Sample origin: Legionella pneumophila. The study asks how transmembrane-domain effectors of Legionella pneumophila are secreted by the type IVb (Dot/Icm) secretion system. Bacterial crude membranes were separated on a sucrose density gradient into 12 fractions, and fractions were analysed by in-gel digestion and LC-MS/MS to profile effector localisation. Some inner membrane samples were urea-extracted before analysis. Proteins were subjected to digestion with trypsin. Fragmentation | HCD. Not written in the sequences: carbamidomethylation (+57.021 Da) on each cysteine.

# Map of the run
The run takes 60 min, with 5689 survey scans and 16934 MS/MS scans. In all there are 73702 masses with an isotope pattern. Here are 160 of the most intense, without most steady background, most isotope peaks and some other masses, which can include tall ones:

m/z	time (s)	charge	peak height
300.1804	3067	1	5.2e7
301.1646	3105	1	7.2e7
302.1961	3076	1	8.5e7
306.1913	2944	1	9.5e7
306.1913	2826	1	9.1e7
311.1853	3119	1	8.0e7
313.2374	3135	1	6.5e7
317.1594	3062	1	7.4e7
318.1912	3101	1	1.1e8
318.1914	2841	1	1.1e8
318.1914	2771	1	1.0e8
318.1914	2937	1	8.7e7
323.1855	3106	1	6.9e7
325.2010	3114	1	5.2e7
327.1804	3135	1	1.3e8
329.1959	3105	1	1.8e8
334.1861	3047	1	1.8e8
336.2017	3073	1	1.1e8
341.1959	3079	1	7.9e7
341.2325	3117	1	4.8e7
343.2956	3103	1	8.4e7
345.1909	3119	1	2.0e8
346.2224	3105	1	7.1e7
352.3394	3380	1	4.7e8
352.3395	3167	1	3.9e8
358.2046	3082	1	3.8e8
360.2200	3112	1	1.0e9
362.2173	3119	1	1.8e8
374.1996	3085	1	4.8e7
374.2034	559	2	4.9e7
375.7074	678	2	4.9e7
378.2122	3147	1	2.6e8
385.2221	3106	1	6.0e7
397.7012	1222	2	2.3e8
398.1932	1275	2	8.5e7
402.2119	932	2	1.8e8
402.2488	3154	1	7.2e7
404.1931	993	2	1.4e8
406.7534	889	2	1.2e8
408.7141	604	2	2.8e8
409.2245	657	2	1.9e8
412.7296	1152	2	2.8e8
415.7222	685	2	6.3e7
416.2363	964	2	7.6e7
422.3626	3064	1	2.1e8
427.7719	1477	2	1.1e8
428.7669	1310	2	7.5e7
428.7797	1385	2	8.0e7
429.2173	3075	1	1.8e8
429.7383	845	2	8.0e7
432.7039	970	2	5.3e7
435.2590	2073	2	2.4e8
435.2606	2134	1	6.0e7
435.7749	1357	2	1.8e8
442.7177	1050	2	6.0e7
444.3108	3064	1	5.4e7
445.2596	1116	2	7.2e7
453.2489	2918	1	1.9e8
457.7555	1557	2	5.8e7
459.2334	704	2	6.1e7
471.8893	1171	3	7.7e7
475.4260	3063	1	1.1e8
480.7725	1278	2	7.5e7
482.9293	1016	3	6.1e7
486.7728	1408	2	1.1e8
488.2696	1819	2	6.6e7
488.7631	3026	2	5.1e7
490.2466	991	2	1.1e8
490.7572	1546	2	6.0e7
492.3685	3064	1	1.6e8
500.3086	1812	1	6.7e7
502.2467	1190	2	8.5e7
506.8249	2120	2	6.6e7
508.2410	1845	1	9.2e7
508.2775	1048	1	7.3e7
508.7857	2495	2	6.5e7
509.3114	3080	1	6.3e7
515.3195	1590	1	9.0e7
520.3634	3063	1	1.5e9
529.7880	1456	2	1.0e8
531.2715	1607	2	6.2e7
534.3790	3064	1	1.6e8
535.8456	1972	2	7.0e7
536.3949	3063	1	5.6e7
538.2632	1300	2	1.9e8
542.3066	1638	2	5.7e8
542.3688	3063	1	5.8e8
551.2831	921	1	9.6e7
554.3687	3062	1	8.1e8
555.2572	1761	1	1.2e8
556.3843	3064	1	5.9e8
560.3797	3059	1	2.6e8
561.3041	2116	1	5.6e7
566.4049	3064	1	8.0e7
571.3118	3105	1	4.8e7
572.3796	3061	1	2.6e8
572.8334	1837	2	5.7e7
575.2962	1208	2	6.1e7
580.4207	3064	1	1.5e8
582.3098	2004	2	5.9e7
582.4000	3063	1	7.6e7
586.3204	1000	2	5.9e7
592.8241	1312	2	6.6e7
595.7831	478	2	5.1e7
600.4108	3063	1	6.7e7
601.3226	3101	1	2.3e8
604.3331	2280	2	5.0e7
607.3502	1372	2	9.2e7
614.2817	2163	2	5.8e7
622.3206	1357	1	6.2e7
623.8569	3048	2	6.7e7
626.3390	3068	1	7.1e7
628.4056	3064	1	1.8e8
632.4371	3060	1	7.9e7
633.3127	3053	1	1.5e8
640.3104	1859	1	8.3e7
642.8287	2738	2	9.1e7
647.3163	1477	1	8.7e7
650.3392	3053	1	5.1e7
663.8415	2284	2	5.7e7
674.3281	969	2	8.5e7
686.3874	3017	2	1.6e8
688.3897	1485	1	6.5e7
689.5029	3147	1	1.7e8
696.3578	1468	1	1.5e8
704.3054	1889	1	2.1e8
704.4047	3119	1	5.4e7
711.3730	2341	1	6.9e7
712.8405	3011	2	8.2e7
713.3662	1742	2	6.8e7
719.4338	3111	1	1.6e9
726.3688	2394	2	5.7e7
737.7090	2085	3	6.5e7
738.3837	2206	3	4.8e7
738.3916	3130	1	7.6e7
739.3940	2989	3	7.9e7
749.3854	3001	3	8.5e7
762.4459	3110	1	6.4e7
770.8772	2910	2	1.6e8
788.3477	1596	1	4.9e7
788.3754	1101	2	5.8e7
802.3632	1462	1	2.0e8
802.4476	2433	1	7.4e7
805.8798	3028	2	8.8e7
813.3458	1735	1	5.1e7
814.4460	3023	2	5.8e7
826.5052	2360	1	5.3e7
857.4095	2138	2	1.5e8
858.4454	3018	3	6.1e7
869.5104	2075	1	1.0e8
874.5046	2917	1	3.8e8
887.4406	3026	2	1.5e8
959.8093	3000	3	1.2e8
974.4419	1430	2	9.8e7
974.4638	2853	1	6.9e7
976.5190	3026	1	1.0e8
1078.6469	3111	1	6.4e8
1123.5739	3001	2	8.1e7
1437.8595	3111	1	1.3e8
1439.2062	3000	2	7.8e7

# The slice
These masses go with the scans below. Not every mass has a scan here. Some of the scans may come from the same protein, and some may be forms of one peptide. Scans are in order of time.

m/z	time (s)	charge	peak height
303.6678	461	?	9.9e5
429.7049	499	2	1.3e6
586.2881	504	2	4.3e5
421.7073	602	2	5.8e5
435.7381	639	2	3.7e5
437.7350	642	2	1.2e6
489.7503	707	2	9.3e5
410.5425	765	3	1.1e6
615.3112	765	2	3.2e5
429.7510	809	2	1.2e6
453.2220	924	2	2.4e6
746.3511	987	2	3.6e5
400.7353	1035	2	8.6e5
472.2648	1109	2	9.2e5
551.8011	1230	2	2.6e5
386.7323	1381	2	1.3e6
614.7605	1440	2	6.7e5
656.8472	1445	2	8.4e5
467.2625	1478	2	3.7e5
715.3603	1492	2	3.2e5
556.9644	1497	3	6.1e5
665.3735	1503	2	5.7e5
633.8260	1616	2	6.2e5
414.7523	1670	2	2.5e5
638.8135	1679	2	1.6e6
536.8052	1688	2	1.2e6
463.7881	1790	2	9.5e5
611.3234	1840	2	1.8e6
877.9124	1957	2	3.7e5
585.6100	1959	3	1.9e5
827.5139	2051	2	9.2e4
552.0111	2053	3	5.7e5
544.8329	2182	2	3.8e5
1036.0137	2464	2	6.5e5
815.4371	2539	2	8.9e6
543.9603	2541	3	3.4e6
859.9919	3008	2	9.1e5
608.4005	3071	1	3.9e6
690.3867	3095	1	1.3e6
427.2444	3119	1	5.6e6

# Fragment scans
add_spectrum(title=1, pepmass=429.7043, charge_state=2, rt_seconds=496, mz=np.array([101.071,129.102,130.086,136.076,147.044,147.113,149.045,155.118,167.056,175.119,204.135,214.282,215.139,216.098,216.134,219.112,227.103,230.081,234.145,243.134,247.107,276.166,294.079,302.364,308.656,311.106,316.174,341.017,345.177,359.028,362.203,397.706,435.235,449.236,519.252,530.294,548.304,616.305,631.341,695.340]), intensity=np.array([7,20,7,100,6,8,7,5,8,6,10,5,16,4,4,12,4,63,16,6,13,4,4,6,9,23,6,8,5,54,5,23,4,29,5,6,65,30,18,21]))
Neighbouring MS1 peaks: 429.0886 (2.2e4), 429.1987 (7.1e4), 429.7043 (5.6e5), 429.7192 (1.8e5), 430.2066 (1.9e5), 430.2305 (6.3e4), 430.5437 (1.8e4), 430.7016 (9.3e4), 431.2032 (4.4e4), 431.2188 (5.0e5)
Fragment matches:
147.113	y(1) +K
234.145	y(2) +S
362.203	y(3) +Q
449.236	y(4) +S
548.304	y(5) +V
695.340	y(6) +M(ox)
311.106	b(2) +YM(ox)
129.102	y(1)-H2O
130.086	y(1)-NH3
216.134	y(2)-H2O
345.177	y(3)-NH3
530.294	y(5)-H2O
631.341	y(6)-CH4SO
247.107	b(2)-CH4SO
397.706	p-CH4SO^2+
216.098	int. SQ
101.071	Imm-Q
136.076	Imm-Y
Candidate: YM(ox)VSQSK (prob. 99%)

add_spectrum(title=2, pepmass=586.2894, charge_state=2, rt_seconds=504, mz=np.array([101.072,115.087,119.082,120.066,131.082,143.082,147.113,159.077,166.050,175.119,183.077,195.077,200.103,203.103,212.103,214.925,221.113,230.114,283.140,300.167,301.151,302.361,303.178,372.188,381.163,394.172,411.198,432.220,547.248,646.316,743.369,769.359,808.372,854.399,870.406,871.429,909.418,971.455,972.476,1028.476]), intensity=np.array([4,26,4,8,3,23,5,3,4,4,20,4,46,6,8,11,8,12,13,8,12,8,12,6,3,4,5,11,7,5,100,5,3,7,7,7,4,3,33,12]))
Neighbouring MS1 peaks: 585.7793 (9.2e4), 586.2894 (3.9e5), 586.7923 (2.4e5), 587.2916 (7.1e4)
Fragment matches:
175.119	y(1) +R
303.178	y(2) +Q
432.220	y(3) +E
547.248	y(4) +D
646.316	y(5) +V
743.369	y(6) +P
372.188	y(6)^2+
871.429	y(7) +Q
972.476	y(8) +T
200.103	b(2) +AQ
301.151	b(3) +T
854.399	y(7)-NH3
183.077	b(2)-NH3
283.140	b(3)-H2O
411.198	b(4)-H2O
212.103	int. QT-H2O
230.114	int. QT
101.072	Imm-Q
Candidate: AQTQPVDEQR (prob. 99%)

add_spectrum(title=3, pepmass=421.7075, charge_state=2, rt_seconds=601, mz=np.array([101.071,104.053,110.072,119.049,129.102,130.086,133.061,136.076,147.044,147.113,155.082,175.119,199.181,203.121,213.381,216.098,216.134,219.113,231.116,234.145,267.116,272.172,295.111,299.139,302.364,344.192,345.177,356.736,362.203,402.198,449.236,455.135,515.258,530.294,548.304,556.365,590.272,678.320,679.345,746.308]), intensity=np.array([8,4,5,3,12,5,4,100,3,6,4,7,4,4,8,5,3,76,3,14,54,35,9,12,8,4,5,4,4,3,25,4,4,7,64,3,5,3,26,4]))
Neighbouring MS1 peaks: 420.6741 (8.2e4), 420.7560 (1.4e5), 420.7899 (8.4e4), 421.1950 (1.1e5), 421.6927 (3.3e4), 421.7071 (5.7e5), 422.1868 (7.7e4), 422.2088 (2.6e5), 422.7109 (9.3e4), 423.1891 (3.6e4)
Against scan 1, the neutral mass is about 15.99 Da lighter. Recurring here: that scan's y(1), y(2), y(3), y(4) and y(5). Shifted by that mass: that scan's b(2) to 295.111, y(6) to 679.345.
Fragment matches:
147.113	y(1) +K
234.145	y(2) +S
362.203	y(3) +Q
449.236	y(4) +S
548.304	y(5) +V
679.345	y(6) +M
295.111	b(2) +YM
129.102	y(1)-H2O
130.086	y(1)-NH3
216.134	y(2)-H2O
344.192	y(3)-H2O
345.177	y(3)-NH3
530.294	y(5)-H2O
267.116	a(2)
203.121	int. MV-CO
216.098	int. SQ
231.116	int. MV
402.198	int. VSQS
101.071	Imm-Q
104.053	Imm-M
136.076	Imm-Y
Candidate: YMVSQSK (prob. 99%)

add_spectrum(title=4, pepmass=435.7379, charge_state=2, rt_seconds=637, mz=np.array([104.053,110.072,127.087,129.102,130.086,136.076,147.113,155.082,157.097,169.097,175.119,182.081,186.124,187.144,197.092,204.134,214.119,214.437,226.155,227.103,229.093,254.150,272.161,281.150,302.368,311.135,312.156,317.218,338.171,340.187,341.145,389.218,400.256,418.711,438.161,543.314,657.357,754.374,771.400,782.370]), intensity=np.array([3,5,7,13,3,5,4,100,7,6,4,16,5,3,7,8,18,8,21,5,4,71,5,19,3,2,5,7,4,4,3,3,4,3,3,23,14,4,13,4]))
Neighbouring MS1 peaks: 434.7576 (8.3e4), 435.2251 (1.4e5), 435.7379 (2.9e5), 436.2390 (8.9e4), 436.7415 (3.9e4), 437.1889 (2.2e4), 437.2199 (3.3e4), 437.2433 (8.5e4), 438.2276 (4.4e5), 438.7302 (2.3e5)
Fragment matches:
147.113	y(1) +K
204.134	y(2) +G
317.218	y(3) +I
543.314	y(5) +PE
272.161	y(5)^2+
657.357	y(6) +N
771.400	y(7) +N
214.119	b(2) +VN
129.102	y(1)-H2O
130.086	y(1)-NH3
754.374	y(7)-NH3
197.092	b(2)-NH3
311.135	b(3)-NH3
186.124	a(2)
340.187	int. PEI
341.145	int. NPE
Candidate: VNNPEIGK (prob. 99%)

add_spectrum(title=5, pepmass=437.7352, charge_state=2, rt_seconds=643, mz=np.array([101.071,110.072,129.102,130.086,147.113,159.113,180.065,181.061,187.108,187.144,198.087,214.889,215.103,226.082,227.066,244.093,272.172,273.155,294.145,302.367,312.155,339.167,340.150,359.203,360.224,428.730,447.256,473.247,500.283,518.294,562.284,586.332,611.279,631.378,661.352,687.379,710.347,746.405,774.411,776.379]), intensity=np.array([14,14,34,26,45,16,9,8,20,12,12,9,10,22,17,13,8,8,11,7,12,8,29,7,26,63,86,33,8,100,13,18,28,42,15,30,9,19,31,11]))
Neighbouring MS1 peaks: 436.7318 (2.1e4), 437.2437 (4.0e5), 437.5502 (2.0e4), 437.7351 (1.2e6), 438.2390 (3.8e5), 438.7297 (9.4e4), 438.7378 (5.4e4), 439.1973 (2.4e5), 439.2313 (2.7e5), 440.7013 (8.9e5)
Fragment matches:
147.113	y(1) +K
360.224	y(4) +GGV
447.256	y(5) +S
518.294	y(6) +A
631.378	y(7) +L
746.405	y(8) +D
244.093	b(2) +QD
129.102	y(1)-H2O
130.086	y(1)-NH3
500.283	y(6)-H2O
226.082	b(2)-H2O
227.066	b(2)-NH3
339.167	b(3)-H2O
340.150	b(3)-NH3
611.279	b(7)-H2O
710.347	b(8)-H2O
101.071	a(1)
428.730	p-H2O^2+
Candidate: QDLASGGVK (prob. 99%)

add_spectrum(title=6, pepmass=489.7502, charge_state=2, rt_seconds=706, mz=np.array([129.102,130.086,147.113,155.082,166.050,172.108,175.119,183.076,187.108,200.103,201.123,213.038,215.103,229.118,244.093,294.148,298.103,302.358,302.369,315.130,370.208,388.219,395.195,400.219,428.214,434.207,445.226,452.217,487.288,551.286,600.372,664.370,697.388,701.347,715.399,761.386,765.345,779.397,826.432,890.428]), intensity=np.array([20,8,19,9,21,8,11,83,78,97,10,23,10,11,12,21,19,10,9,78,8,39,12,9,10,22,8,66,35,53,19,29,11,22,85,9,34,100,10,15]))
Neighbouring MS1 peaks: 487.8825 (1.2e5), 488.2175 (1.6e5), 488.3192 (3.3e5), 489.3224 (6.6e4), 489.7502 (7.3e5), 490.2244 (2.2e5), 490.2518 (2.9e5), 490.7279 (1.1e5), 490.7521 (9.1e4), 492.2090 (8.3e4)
Fragment matches:
147.113	y(1) +K
294.148	y(2) +M(ox)
395.195	y(3) +T
452.217	y(4) +G
551.286	y(5) +V
664.370	y(6) +L
779.397	y(7) +D
200.103	b(2) +AQ
315.130	b(3) +D
428.214	b(4) +L
129.102	y(1)-H2O
130.086	y(1)-NH3
388.219	y(4)-CH4SO
434.207	y(4)-H2O
487.288	y(5)-CH4SO
600.372	y(6)-CH4SO
715.399	y(7)-CH4SO
761.386	y(7)-H2O
890.428	y(8)-NH3
445.226	y(8)-H2O^2+
183.076	b(2)-NH3
298.103	b(3)-NH3
172.108	a(2)
400.219	a(4)
201.123	int. DL-CO
229.118	int. DL
244.093	int. QD
Candidate: AQDLVGTM(ox)K (prob. 99%)

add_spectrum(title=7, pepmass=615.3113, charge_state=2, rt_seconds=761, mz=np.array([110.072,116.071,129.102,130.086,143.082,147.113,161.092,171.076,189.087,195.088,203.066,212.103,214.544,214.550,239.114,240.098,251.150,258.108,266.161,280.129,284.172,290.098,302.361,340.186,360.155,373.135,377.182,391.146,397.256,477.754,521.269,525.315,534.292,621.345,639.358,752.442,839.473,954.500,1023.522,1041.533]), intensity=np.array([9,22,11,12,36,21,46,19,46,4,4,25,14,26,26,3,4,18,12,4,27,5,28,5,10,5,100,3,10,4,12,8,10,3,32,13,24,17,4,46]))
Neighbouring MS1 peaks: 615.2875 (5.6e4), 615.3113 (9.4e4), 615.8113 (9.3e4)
Fragment matches:
147.113	y(1) +K
284.172	y(2) +H
397.256	y(3) +L
525.315	y(4) +Q
639.358	y(5) +N
752.442	y(6) +L
839.473	y(7) +S
954.500	y(8) +D
477.754	y(8)^2+
1041.533	y(9) +S
521.269	y(9)^2+
189.087	b(2) +ST
391.146	b(4) +SD
129.102	y(1)-H2O
130.086	y(1)-NH3
266.161	y(2)-H2O
1023.522	y(9)-H2O
171.076	b(2)-H2O
258.108	b(3)-H2O
373.135	b(4)-H2O
161.092	a(2)
203.066	int. SD
251.150	int. LH
290.098	int. SDS
110.072	Imm-H
Candidate: STSDSLNQLHK (prob. 99%)

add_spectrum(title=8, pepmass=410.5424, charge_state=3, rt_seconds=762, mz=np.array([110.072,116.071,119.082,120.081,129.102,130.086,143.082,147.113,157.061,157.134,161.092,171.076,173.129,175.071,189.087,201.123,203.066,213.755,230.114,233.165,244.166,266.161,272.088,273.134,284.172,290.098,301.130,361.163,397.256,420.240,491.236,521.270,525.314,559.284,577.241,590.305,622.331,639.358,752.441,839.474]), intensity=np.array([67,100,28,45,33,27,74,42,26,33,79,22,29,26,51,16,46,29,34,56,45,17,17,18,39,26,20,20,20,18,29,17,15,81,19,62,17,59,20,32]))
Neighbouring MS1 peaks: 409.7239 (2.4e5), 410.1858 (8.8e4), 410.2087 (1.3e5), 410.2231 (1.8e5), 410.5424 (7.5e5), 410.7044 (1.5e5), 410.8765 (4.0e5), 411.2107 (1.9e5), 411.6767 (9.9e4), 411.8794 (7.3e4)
The same neutral mass as scan 7, at another charge and at about the same time. Recurring here: that scan's y(1), y(2), y(3), y(4), y(5), y(6), y(7) and y(9)^2+.
Fragment matches:
147.113	y(1) +K
284.172	y(2) +H
397.256	y(3) +L
525.314	y(4) +Q
639.358	y(5) +N
752.441	y(6) +L
839.474	y(7) +S
420.240	y(7)^2+
521.270	y(9)^2+ +SD
189.087	b(2) +ST
129.102	y(1)-H2O
130.086	y(1)-NH3
266.161	y(2)-H2O
622.331	y(5)-NH3
171.076	b(2)-H2O
161.092	a(2)
272.088	int. SDS-H2O
290.098	int. SDS
110.072	Imm-H
Candidate: STSDSLNQLHK (prob. 99%)

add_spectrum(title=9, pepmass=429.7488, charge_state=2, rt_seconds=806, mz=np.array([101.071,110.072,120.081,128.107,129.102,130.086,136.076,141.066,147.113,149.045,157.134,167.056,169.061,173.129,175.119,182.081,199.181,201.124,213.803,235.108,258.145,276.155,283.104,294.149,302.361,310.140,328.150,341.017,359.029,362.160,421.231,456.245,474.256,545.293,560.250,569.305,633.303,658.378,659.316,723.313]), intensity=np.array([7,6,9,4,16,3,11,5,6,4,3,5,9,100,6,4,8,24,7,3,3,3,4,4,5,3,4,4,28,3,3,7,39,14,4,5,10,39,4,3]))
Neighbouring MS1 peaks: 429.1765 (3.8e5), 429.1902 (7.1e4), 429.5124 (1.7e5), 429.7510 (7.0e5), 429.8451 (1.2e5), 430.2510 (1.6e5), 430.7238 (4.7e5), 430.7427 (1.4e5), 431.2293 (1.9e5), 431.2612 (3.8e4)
Fragment matches:
147.113	y(1) +K
276.155	y(2) +E
474.256	y(4) +PT
545.293	y(5) +A
658.378	y(6) +L
201.124	b(2) +TV
129.102	y(1)-H2O
130.086	y(1)-NH3
258.145	y(2)-H2O
456.245	y(4)-H2O
173.129	a(2)
310.140	int. PTE-H2O
328.150	int. PTE
Candidate: TVLAPTEK (prob. 99%)

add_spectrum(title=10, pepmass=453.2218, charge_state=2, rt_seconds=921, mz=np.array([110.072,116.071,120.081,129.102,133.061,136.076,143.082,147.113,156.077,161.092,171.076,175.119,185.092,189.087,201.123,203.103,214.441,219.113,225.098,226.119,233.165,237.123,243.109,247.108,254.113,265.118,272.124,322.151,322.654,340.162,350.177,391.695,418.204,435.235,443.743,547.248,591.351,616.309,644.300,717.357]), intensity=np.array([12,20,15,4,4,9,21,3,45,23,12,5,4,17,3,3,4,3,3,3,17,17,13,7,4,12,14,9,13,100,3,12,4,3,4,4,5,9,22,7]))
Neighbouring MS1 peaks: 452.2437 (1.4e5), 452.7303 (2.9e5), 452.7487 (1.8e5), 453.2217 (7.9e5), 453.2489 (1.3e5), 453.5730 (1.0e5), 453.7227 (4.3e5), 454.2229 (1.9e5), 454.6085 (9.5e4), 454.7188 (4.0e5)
Fragment matches:
156.077	y(1) +H
243.109	y(2) +S
340.162	y(3) +P
616.309	y(5) +YI
717.357	y(6) +T
189.087	b(2) +ST
225.098	y(2)-H2O
322.151	y(3)-H2O
435.235	y(4)-H2O
350.177	y(6)-H2O^2+
171.076	b(2)-H2O
272.124	b(3)-H2O
161.092	a(2)
185.092	int. PS
203.103	int. TT
237.123	int. TY-CO
247.108	int. TY-H2O
265.118	int. TY
110.072	Imm-H
136.076	Imm-Y
Candidate: STTYIPSH (prob. 99%)

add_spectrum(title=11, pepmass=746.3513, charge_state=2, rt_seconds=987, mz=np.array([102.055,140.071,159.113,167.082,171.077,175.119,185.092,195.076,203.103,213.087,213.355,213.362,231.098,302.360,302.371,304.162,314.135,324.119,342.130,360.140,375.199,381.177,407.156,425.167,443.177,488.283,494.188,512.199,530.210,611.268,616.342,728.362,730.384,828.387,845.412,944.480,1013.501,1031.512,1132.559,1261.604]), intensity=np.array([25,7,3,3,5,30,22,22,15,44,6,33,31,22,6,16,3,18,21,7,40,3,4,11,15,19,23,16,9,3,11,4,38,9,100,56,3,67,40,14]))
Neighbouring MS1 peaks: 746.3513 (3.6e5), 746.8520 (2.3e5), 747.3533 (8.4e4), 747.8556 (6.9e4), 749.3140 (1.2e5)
Fragment matches:
175.119	y(1) +R
304.162	y(2) +E
375.199	y(3) +A
488.283	y(4) +L
616.342	y(5) +Q
730.384	y(6) +N
845.412	y(7) +D
944.480	y(8) +V
1031.512	y(9) +S
1132.559	y(10) +T
1261.604	y(11) +E
231.098	b(2) +ET
360.140	b(3) +E
828.387	y(7)-NH3
1013.501	y(9)-H2O
213.087	b(2)-H2O
342.130	b(3)-H2O
443.177	b(4)-H2O
530.210	b(5)-H2O
102.055	a(1)
203.103	a(2)
Candidate: ETETSVDNQLAER (prob. 99%)

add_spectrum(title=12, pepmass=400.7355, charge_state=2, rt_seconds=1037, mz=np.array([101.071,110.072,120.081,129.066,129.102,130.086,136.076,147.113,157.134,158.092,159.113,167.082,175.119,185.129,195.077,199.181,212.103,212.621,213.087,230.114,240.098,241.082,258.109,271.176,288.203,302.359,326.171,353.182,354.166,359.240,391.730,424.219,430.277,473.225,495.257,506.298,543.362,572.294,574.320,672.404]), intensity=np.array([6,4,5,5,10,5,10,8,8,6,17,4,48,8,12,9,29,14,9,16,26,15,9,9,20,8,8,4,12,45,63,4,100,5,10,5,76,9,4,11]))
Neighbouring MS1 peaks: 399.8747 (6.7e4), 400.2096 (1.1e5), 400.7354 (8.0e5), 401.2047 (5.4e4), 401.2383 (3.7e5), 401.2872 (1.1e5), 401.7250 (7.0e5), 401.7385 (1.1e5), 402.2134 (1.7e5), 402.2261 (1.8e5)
Fragment matches:
175.119	y(1) +R
288.203	y(2) +L
359.240	y(3) +A
430.277	y(4) +A
543.362	y(5) +I
672.404	y(6) +E
258.109	b(2) +QE
158.092	y(1)-NH3
271.176	y(2)-NH3
240.098	b(2)-H2O
241.082	b(2)-NH3
353.182	b(3)-H2O
354.166	b(3)-NH3
424.219	b(4)-H2O
495.257	b(5)-H2O
101.071	a(1)
230.114	a(2)
391.730	p-H2O^2+
157.134	int. IA-CO
185.129	int. IA
Candidate: QEIAALR (prob. 99%)

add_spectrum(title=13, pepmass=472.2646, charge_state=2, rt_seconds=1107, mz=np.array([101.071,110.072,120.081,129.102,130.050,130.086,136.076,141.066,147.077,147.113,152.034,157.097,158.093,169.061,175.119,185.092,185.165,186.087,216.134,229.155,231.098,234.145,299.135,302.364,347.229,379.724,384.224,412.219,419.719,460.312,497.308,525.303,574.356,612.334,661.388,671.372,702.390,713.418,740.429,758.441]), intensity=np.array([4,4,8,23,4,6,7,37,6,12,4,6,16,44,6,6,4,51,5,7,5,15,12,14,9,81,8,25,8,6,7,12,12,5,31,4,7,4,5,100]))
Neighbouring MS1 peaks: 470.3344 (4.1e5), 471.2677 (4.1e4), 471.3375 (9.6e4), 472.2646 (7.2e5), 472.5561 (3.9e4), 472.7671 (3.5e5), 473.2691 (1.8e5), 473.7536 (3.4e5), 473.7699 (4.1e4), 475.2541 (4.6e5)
Fragment matches:
147.113	y(1) +K
234.145	y(2) +S
347.229	y(3) +L
460.312	y(4) +L
574.356	y(5) +N
661.388	y(6) +S
758.441	y(7) +P
379.724	y(7)^2+
186.087	b(2) +AN
129.102	y(1)-H2O
130.086	y(1)-NH3
216.134	y(2)-H2O
740.429	y(7)-H2O
169.061	b(2)-NH3
158.093	a(2)
157.097	int. PS-CO
185.092	int. PS
299.135	int. NPS
412.219	int. PSNL
525.303	int. PSNLL
612.334	int. PSNLLS
Candidate: ANPSNLLSK (prob. 99%)

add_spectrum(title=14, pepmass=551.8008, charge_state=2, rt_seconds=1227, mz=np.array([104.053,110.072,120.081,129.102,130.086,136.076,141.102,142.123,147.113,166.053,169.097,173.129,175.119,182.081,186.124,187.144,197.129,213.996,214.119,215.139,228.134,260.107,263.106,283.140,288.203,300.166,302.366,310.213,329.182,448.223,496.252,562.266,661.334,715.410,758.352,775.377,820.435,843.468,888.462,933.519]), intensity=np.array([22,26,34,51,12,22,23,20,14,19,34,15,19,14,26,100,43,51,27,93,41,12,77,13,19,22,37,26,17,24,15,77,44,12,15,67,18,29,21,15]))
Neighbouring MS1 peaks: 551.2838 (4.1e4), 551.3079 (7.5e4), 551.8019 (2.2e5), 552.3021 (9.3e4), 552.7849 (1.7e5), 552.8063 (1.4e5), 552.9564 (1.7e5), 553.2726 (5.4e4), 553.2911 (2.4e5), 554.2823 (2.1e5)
Fragment matches:
166.053	y(1) +M(ox)
263.106	y(2) +P
448.223	y(4) +GK
562.266	y(5) +N
661.334	y(6) +V
775.377	y(7) +N
888.462	y(8) +I
215.139	b(2) +IT
758.352	y(7)-NH3
197.129	b(2)-H2O
310.213	b(3)-H2O
187.144	a(2)
186.124	int. GK
214.119	int. NV
228.134	int. IN
300.166	int. NGK
329.182	int. TIN
104.053	Imm-M
Candidate: ITINVNGKPM(ox) (prob. 99%)

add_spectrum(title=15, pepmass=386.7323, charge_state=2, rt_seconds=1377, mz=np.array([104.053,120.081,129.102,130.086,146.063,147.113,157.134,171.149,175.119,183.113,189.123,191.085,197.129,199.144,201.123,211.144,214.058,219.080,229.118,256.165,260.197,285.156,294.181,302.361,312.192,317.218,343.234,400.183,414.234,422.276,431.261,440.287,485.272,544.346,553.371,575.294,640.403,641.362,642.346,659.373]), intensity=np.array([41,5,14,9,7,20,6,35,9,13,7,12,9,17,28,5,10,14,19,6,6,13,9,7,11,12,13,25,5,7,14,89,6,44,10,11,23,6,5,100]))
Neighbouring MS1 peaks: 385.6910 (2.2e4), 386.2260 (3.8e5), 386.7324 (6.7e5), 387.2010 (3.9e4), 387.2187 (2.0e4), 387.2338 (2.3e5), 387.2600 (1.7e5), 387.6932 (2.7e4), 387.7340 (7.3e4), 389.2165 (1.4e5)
Fragment matches:
147.113	y(1) +K
260.197	y(2) +I
317.218	y(3) +G
431.261	y(4) +N
544.346	y(5) +L
659.373	y(6) +D
229.118	b(2) +ID
129.102	y(1)-H2O
130.086	y(1)-NH3
414.234	y(4)-NH3
641.362	y(6)-H2O
642.346	y(6)-NH3
201.123	a(2)
285.156	int. LNG
400.183	int. DLNG
Candidate: IDLNGIK (prob. 95%)

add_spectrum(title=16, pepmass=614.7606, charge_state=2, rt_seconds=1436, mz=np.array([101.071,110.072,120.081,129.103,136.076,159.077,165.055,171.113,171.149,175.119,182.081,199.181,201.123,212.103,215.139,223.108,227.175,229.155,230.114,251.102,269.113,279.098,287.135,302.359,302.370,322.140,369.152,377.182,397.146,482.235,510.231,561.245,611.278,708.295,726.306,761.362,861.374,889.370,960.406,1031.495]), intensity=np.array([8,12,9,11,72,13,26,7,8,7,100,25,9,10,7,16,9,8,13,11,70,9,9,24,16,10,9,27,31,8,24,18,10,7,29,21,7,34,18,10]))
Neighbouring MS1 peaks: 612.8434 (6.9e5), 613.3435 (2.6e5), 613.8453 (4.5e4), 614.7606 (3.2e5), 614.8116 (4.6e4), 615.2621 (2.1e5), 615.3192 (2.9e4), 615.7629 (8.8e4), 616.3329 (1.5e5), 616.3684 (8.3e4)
Fragment matches:
182.081	y(1) +Y
269.113	y(2) +S
397.146	b(4)
510.231	b(5) +I
611.278	b(6) +T
726.306	b(7) +D
889.370	b(8) +Y
960.406	b(9) +A
251.102	y(2)-H2O
322.140	y(3)-H2O
708.295	b(7)-H2O
369.152	a(4)
482.235	a(5)
861.374	a(8)
159.077	int. AS
215.139	int. IT
279.098	int. DY
110.072	Imm-H
136.076	Imm-Y
Candidate: DSGHITDYASY (prob. 99%)

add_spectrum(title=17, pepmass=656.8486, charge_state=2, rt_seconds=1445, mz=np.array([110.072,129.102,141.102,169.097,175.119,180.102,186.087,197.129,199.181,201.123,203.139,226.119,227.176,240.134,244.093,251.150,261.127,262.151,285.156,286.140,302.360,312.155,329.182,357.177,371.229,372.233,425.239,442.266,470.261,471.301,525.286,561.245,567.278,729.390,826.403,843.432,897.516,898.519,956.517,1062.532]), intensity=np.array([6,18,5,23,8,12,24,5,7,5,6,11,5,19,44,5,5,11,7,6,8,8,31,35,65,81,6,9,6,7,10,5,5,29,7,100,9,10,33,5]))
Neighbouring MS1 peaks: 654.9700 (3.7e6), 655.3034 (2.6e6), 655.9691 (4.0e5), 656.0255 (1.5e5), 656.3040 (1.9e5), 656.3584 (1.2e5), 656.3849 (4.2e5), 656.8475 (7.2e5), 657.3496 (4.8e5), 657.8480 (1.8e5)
Fragment matches:
175.119	y(1) +R
262.151	y(2) +S
729.390	y(7)
843.432	y(8) +N
956.517	y(9) +I
244.093	b(3) +AGD
357.177	b(4) +L
470.261	b(5) +I
826.403	y(8)-NH3
567.278	b(6)-NH3
329.182	a(4)
442.266	a(5)
286.140	int. GDL
Candidate: AGDLINAPVAESR (prob. 99%)

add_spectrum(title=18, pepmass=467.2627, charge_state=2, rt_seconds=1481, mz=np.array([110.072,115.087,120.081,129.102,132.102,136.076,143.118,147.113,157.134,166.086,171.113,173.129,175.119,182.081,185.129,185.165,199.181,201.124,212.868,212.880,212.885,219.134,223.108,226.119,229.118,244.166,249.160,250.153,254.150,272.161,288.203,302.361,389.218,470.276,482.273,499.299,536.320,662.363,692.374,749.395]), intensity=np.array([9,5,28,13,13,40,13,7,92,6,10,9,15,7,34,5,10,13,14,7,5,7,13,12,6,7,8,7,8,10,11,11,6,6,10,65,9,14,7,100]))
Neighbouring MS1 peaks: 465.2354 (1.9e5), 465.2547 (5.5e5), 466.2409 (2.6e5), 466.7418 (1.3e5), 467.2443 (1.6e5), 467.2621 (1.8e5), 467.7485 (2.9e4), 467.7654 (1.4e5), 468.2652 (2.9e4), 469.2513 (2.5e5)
Fragment matches:
175.119	y(1) +R
288.203	y(2) +L
499.299	y(4) +PN
250.153	y(4)^2+
662.363	y(5) +Y
749.395	y(6) +S
185.129	b(2) +AL
272.161	b(3) +S
482.273	y(4)-NH3
254.150	b(3)-H2O
157.134	a(2)
244.166	a(3)
173.129	int. LS-CO
201.124	int. LS
136.076	Imm-Y
Candidate: ALSYPNLR (prob. 99%)

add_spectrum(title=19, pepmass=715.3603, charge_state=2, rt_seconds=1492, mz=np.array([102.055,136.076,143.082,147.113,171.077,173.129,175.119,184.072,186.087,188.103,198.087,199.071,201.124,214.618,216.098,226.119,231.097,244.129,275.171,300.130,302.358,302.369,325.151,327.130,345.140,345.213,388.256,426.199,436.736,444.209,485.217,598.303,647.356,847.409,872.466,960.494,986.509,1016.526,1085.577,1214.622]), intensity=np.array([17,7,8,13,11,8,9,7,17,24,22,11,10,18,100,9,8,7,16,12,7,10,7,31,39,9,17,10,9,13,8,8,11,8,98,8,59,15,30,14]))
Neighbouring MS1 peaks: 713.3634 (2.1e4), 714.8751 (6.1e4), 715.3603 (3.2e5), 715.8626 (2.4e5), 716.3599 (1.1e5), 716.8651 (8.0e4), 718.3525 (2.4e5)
Fragment matches:
147.113	y(1) +K
275.171	y(3) +GA
388.256	y(4) +L
647.356	y(6) +CV
872.466	y(8) +PQ
436.736	y(8)^2+
986.509	y(9) +N
1085.577	y(10) +V
1214.622	y(11) +E
216.098	b(2) +NT
345.140	b(3) +E
444.209	b(4) +V
201.124	y(2)-NH3
198.087	b(2)-H2O
199.071	b(2)-NH3
327.130	b(3)-H2O
426.199	b(4)-H2O
188.103	a(2)
226.119	int. PQ
231.097	int. TE
485.217	int. PQCV
598.303	int. PQCVL
102.055	Imm-E
Candidate: NTEVNPQCVLGAK (prob. 99%)

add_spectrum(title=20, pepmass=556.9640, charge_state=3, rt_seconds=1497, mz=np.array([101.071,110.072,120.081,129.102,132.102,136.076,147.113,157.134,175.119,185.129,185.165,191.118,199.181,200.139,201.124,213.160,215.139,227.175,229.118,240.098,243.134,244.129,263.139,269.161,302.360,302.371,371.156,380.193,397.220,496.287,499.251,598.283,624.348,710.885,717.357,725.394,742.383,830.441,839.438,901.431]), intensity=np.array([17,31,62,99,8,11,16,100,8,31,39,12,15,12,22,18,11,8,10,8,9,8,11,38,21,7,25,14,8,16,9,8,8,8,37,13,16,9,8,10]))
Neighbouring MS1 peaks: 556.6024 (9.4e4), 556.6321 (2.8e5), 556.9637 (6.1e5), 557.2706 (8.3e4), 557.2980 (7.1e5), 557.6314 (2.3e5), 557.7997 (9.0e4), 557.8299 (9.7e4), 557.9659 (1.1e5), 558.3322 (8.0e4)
Fragment matches: nothing assigned
Candidate: unknown

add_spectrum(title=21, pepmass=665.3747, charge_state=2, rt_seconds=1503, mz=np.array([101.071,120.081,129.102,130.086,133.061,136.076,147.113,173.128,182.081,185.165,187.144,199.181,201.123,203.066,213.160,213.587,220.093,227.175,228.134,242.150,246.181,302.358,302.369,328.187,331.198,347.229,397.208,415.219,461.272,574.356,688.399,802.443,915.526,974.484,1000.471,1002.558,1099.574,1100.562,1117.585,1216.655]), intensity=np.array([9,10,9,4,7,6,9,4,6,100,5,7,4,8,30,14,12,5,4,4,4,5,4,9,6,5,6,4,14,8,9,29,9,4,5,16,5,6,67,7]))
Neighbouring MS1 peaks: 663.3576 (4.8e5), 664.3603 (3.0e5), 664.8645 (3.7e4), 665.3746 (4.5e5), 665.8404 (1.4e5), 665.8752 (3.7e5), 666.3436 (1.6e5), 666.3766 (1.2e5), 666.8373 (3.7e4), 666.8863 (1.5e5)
Fragment matches:
147.113	y(1) +K
246.181	y(2) +V
347.229	y(3) +T
461.272	y(4) +N
574.356	y(5) +I
688.399	y(6) +N
802.443	y(7) +N
915.526	y(8) +L
1002.558	y(9) +S
1117.585	y(10) +D
1216.655	y(11) +V
213.160	b(2) +IV
328.187	b(3) +D
415.219	b(4) +S
129.102	y(1)-H2O
130.086	y(1)-NH3
1099.574	y(10)-H2O
1100.562	y(10)-NH3
397.208	b(4)-H2O
185.165	a(2)
173.128	int. SL-CO
201.123	int. SL
203.066	int. DS
228.134	int. LN
Candidate: IVDSLNNINTVK (prob. 99%)

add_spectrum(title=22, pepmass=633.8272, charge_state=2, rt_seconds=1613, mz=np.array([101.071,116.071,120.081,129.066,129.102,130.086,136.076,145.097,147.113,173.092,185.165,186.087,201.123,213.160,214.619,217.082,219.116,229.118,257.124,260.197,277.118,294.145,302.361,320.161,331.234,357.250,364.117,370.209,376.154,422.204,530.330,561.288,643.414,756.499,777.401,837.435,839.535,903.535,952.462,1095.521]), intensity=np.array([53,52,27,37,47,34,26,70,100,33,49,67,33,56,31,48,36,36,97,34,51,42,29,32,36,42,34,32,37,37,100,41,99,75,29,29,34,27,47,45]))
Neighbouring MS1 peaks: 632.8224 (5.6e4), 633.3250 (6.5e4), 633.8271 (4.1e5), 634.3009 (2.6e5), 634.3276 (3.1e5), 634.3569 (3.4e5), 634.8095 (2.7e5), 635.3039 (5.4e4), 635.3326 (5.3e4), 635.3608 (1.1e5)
Fragment matches:
147.113	y(1) +K
260.197	y(2) +I
331.234	y(3) +A
530.330	y(5) +AQ
643.414	y(6) +I
756.499	y(7) +L
903.535	y(8) +M(ox)
217.082	b(2) +TD
364.117	b(3) +M(ox)
129.102	y(1)-H2O
130.086	y(1)-NH3
839.535	y(8)-CH4SO
101.071	Imm-Q
Candidate: TDM(ox)M(ox)LIAQAIK (prob. 99%)

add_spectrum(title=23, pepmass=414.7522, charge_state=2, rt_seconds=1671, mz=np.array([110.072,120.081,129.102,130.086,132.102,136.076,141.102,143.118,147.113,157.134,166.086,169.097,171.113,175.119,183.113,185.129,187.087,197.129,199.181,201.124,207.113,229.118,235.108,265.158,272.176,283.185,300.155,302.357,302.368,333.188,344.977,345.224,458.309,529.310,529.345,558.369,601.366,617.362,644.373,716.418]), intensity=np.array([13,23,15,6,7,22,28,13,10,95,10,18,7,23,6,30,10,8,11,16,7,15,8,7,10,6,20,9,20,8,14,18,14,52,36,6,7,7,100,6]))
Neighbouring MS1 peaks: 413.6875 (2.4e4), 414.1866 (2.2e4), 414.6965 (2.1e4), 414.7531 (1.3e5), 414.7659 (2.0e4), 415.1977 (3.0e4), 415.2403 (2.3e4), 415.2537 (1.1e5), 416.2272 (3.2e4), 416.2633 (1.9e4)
Fragment matches:
175.119	y(1) +R
345.224	y(3) +GI
458.309	y(4) +L
529.345	y(5) +A
644.373	y(6) +D
185.129	b(2) +AL
300.155	b(3) +D
157.134	a(2)
143.118	int. LG-CO
171.113	int. LG
201.124	int. LD-CO
229.118	int. LD
Candidate: ALDALGIR (prob. 99%)

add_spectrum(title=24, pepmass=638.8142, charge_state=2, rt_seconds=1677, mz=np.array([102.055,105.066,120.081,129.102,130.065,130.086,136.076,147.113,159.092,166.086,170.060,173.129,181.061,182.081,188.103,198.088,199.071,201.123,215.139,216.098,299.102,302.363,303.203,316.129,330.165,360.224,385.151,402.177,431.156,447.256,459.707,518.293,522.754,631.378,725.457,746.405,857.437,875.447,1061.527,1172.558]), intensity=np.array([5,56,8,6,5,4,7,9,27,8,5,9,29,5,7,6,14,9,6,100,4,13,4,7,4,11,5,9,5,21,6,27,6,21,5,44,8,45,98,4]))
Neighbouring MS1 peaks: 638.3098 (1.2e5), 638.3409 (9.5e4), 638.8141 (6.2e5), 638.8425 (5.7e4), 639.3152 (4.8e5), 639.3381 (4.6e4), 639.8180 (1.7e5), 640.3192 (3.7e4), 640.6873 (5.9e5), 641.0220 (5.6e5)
Relative to scan 5, this peptide measures about 402.16 Da heavier. Shared peaks include that scan's y(1), y(4), y(5), y(6), y(7) and y(8).
Fragment matches:
147.113	y(1) +K
303.203	y(3) +GV
360.224	y(4) +G
447.256	y(5) +S
518.293	y(6) +A
631.378	y(7) +L
746.405	y(8) +D
875.447	y(9) +Q(deam)
1061.527	y(10) +W
216.098	b(2) +SQ
402.177	b(3) +W
129.102	y(1)-H2O
130.086	y(1)-NH3
857.437	y(9)-H2O
522.754	y(10)-NH3^2+
1172.558	y(11)-NH3
198.088	b(2)-H2O
199.071	b(2)-NH3
385.151	b(3)-NH3
188.103	a(2)
316.129	int. WQ(deam)
431.156	int. WQ(deam)D
159.092	Imm-W
Candidate: SQWQ(deam)DLASGGVK (prob. 99%)

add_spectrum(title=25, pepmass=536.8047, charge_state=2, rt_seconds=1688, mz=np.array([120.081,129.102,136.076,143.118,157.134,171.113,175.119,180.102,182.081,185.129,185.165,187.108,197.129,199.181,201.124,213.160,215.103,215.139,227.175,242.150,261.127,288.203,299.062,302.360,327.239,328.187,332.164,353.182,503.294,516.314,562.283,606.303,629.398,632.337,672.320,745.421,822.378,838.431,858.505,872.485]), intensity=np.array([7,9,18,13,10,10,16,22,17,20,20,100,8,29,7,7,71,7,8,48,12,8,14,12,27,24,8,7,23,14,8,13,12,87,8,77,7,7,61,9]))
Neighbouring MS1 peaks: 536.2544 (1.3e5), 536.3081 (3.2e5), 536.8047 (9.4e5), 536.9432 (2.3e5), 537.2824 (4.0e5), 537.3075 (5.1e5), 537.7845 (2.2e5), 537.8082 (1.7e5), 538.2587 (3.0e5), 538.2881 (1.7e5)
Fragment matches:
175.119	y(1) +R
288.203	y(2) +I
503.294	y(4) +NT
632.337	y(5) +E
745.421	y(6) +I
858.505	y(7) +L
215.103	b(2) +DV
328.187	b(3) +L
187.108	a(2)
185.165	int. VL-CO
197.129	int. TI-H2O
199.181	int. LI-CO
213.160	int. VL
215.139	int. TI
227.175	int. LI
Candidate: DVLIENTIR (prob. 99%)

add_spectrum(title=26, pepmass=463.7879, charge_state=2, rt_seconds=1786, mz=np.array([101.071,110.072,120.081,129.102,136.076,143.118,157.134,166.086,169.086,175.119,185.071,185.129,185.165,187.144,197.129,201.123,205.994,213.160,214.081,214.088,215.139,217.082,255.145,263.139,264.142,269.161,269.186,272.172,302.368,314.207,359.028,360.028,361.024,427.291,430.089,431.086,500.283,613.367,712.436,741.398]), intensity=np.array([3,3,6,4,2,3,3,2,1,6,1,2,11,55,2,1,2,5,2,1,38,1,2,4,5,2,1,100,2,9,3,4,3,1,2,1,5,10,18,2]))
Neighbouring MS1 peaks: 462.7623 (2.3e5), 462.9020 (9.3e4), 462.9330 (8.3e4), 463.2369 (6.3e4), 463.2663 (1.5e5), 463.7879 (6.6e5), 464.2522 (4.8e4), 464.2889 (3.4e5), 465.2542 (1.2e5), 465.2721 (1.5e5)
Fragment matches:
175.119	y(1) +R
272.172	y(2) +P
500.283	y(4) +ID
613.367	y(5) +I
712.436	y(6) +V
215.139	b(2) +TL
314.207	b(3) +V
427.291	b(4) +I
255.145	y(2)-NH3
197.129	b(2)-H2O
187.144	a(2)
185.165	int. LV-CO
213.160	int. LV
Candidate: TLVIIDPR (prob. 98%)

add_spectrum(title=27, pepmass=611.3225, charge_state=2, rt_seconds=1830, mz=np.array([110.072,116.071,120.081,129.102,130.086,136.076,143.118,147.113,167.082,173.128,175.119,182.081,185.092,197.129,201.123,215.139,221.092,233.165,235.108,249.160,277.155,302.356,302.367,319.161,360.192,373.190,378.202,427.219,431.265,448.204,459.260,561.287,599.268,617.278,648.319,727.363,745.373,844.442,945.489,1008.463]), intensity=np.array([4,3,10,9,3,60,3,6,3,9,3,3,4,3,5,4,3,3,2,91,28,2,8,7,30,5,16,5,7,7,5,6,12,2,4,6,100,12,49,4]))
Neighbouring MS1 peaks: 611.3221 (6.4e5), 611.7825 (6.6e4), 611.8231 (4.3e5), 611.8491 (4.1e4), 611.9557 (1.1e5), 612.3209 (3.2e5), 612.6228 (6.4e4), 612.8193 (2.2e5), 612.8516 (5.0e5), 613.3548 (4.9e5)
Fragment matches:
147.113	y(1) +K
319.161	y(3) +GD
448.204	y(4) +E
561.287	y(5) +L
648.319	y(6) +S
745.373	y(7) +P
373.190	y(7)^2+
844.442	y(8) +V
945.489	y(9) +T
277.155	b(2) +YI
378.202	b(3) +T
129.102	y(1)-H2O
130.086	y(1)-NH3
727.363	y(7)-H2O
360.192	b(3)-H2O
459.260	b(4)-H2O
249.160	a(2)
167.082	int. PS-H2O
173.128	int. TV-CO
185.092	int. PS
197.129	int. VP
201.123	int. TV
215.139	int. IT
427.219	int. PSLE
599.268	int. PSLEGD
136.076	Imm-Y
Candidate: YITVPSLEGDK (prob. 99%)

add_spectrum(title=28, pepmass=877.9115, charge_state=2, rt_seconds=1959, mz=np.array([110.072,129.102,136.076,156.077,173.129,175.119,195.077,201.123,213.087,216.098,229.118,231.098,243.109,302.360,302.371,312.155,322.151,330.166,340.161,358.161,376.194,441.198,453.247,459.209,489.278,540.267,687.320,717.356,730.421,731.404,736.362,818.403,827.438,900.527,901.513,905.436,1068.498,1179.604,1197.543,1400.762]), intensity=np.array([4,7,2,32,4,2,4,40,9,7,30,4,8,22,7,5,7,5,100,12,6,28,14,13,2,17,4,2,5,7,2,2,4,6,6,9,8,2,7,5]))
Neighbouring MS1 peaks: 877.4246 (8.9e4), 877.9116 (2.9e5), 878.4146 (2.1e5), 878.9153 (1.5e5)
Compared with scan 10, the neutral mass is about 849.38 Da heavier. Shared peaks include scan 10's y(1), y(2), y(3) and y(6).
Fragment matches:
156.077	y(1) +H
243.109	y(2) +S
340.161	y(3) +P
453.247	y(4) +I
717.356	y(6) +TY
818.403	y(7) +T
905.436	y(8) +S
1068.498	y(9) +Y
1197.543	y(10) +E
229.118	b(2) +DI
358.161	b(3) +E
459.209	b(4) +T
687.320	b(6) +VE
322.151	y(3)-H2O
441.198	b(4)-H2O
540.267	b(5)-H2O
201.123	a(2)
330.166	a(3)
213.087	int. ET-H2O
231.098	int. ET
110.072	Imm-H
136.076	Imm-Y
Candidate: DIETVEYSTTYIPSH (prob. 99%)

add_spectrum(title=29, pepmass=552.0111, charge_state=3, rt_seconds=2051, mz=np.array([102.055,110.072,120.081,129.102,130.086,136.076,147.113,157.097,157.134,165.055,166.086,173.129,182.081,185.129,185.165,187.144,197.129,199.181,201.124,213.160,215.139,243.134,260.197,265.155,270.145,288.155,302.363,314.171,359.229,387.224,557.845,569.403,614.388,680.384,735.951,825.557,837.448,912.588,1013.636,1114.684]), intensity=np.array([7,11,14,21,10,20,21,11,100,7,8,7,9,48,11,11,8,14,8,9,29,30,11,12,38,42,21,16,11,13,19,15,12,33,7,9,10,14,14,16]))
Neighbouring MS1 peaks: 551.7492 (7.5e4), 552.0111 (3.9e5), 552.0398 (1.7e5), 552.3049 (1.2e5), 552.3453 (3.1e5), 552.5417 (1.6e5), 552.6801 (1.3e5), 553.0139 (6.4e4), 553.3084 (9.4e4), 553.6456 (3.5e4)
Fragment matches:
147.113	y(1) +K
260.197	y(2) +I
187.144	y(3)^2+ +L
569.403	y(5) +PV
825.557	y(8) +GAK
912.588	y(9) +S
1013.636	y(10) +T
1114.684	y(11) +T
557.845	y(11)^2+
614.388	y(12)^2+ +I
185.129	b(2) +AL
314.171	b(3) +E
129.102	y(1)-H2O
130.086	y(1)-NH3
157.134	a(2)
185.165	int. VL-CO
197.129	int. PV
213.160	int. VL
215.139	int. IT
243.134	int. LE
102.055	Imm-E
Candidate: ALELITTSGAKPVLIK (prob. 99%)

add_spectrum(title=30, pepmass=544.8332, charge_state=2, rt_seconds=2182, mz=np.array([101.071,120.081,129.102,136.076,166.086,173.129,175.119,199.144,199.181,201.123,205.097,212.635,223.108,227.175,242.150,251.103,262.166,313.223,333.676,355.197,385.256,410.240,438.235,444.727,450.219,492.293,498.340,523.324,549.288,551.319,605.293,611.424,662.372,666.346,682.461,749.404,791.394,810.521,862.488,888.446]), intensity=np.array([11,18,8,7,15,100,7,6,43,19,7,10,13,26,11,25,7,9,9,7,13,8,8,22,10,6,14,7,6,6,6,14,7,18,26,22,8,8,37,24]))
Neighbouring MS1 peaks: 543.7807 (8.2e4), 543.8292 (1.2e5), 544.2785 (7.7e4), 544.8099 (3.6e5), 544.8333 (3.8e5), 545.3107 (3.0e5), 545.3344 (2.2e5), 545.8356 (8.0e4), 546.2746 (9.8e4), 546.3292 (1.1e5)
Fragment matches:
450.219	y(4)
549.288	y(5) +V
662.372	y(6) +L
749.404	y(7) +S
862.488	y(8) +L
227.175	b(2) +LL
129.102	y(1)-H2O
199.181	a(2)
Candidate: LLLSLVSSEK (prob. 99%)

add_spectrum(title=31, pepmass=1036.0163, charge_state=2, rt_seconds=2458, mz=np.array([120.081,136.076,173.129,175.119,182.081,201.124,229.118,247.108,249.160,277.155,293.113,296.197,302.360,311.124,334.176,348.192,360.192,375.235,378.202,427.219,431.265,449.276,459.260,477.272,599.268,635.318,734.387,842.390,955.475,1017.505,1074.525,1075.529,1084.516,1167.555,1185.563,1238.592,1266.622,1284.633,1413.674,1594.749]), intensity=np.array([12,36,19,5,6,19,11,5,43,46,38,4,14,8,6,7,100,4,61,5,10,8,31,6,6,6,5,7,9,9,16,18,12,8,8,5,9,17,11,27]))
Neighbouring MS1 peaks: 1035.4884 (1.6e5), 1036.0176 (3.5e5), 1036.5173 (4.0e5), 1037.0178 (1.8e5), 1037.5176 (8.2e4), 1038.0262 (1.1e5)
Against scan 27, this peptide measures about 849.39 Da heavier. Shared peaks include that scan's b(2) and b(3). Moved by the same mass: that scan's y(7) to 1594.749 (y(14) here).
Fragment matches:
182.081	y(1) +Y
311.124	y(2) +E
1594.749	y(14)
277.155	b(2) +YI
378.202	b(3) +T
477.272	b(4) +V
1075.529	b(10)
293.113	y(2)-H2O
360.192	b(3)-H2O
459.260	b(4)-H2O
249.160	a(2)
449.276	a(4)
173.129	int. TV-CO
201.124	int. TV
229.118	int. DI
427.219	int. PSLE
599.268	int. PSLEGD
136.076	Imm-Y
Candidate: YITVPSLEGDKDIETVEY (prob. 85%); or none of these (prob. 15%)

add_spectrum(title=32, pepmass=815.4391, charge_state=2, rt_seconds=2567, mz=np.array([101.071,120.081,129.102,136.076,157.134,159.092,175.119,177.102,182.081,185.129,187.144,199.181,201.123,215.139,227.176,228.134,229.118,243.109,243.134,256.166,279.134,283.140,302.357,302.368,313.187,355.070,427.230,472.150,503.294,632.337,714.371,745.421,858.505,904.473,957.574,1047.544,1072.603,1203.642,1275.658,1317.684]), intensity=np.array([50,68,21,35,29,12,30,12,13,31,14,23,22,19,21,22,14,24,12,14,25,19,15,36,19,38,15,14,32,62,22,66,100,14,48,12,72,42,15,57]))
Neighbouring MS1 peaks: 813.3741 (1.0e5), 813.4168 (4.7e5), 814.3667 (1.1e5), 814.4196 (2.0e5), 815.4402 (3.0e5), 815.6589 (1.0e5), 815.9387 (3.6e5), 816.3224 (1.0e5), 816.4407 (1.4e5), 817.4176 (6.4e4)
Relative to scan 25, the neutral mass is about 557.27 Da heavier. The peaks in common include that scan's y(1), y(4), y(5), y(6) and y(7).
Fragment matches:
175.119	y(1) +R
503.294	y(4) +NTI
632.337	y(5) +E
745.421	y(6) +I
858.505	y(7) +L
957.574	y(8) +V
1072.603	y(9) +D
1203.642	y(10) +M
1317.684	y(11) +N
185.129	b(2) +IA
313.187	b(3) +Q
427.230	b(4) +N
714.371	y(12)-H2O^2+
157.134	a(2)
187.144	int. TI-CO
199.181	int. LI-CO
215.139	int. TI
227.176	int. LI
243.109	int. QN
243.134	int. IE
101.071	Imm-Q
Candidate: IAQNMDVLIENTIR (prob. 99%)

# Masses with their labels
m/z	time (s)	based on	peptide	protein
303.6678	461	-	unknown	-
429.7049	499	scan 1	YM(ox)VSQSK	C-type cytochrome (A0AAN5TC03)
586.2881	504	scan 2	AQTQPVDEQR	Coiled coil domain protein (Q5ZUG2)
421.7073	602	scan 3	YMVSQSK	C-type cytochrome (A0AAN5TC03)
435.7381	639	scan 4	VNNPEIGK	Dot/Icm T4SS effector (Q5ZZC1)
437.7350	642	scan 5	QDLASGGVK	C-type cytochrome (A0AAN5TC03)
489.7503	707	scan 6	AQDLVGTM(ox)K	Coiled coil domain protein (Q5ZUG2)
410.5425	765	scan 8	STSDSLNQLHK	Coiled coil domain protein (Q5ZUG2)
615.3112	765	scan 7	STSDSLNQLHK	Coiled coil domain protein (Q5ZUG2)
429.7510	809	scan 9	TVLAPTEK	Coiled coil domain protein (Q5ZUG2)
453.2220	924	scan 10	STTYIPSH	MFS transporter (A0AAN5T0X4)
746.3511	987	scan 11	ETETSVDNQLAER	Dot/Icm T4SS effector (Q5ZZC1)
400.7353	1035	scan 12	QEIAALR	Coiled coil domain protein (Q5ZUG2)
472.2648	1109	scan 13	ANPSNLLSK	MFS transporter (A0AAN5T0X4)
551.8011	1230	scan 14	ITINVNGKPM(ox)	Coiled coil domain protein (Q5ZUG2)
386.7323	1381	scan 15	IDLNGIK	Coiled coil domain protein (Q5ZUG2)
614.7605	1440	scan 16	DSGHITDYASY	Acyltransferase (A0AAN5R5H6)
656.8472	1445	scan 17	AGDLINAPVAESR	Dot/Icm T4SS effector (Q5ZZC1)
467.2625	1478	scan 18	ALSYPNLR	Dot/Icm T4SS effector (Q5ZZC1)
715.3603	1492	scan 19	NTEVNPQCVLGAK	Acyltransferase (A0AAN5R5H6)
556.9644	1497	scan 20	unknown	-
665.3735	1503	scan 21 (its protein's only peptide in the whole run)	IVDSLNNINTVK	ABC transporter ATP-binding protein (A0A2S6EWZ9) (rests on one peptide)
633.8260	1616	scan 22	TDM(ox)M(ox)LIAQAIK	Coiled coil domain protein (Q5ZUG2)
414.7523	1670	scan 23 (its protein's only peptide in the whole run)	ALDALGIR	ATP-grasp domain-containing protein (A0A2S6FC28) (rests on one peptide)
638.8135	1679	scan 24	SQWQ(deam)DLASGGVK	C-type cytochrome (A0AAN5TC03)
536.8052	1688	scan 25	DVLIENTIR	C-type cytochrome (A0AAN5TC03)
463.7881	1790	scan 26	TLVIIDPR	Acyltransferase (A0AAN5R5H6)
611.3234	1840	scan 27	YITVPSLEGDK	MFS transporter (A0AAN5T0X4)
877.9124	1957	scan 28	DIETVEYSTTYIPSH	MFS transporter (A0AAN5T0X4)
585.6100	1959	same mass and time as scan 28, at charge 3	DIETVEYSTTYIPSH	MFS transporter (A0AAN5T0X4)
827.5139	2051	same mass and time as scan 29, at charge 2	ALELITTSGAKPVLIK	Acyltransferase (A0AAN5R5H6)
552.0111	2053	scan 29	ALELITTSGAKPVLIK	Acyltransferase (A0AAN5R5H6)
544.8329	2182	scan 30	LLLSLVSSEK	Dot/Icm T4SS effector (Q5ZZC1)
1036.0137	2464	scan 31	YITVPSLEGDKDIETVEY	MFS transporter (A0AAN5T0X4)
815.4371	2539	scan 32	IAQNMDVLIENTIR	C-type cytochrome (A0AAN5TC03)
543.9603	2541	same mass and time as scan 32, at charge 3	IAQNMDVLIENTIR	C-type cytochrome (A0AAN5TC03)
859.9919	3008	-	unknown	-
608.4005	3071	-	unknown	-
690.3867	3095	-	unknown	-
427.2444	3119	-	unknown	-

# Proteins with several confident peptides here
- Scans 1, 3, 5, 24, 25 and 32: 5 peptides of C-type cytochrome (JBK99_13805, A0AAN5TC03). These scans cover residues 437-448, 486-499 and 523-529 of its 537 residues.
- Scans 2, 6, 7, 8, 9, 12, 14, 15 and 22: 8 peptides of Coiled coil domain protein (lpg1836, Q5ZUG2). These scans cover residues 99-106, 134-142, 219-229, 284-290, 334-344, 385-394, 441-447 and 456-465 of its 472 residues.
- Scans 4, 11, 17, 18 and 30: 5 peptides of Dot/Icm T4SS effector (lpg0090, Q5ZZC1). These scans cover residues 95-107, 212-221, 504-511, 856-863 and 1246-1258 of its 1324 residues.
- Scans 10, 13, 27, 28 and 31: 5 peptides of MFS transporter (JBJ86_04275, A0AAN5T0X4). These scans cover residues 118-126 and 475-500 of its 500 residues.
- Scans 16, 19, 26 and 29: 4 peptides of Acyltransferase (I8Y58_001971, A0AAN5R5H6). These scans cover residues 404-416, 535-550, 603-610 and 631-641 of its 657 residues.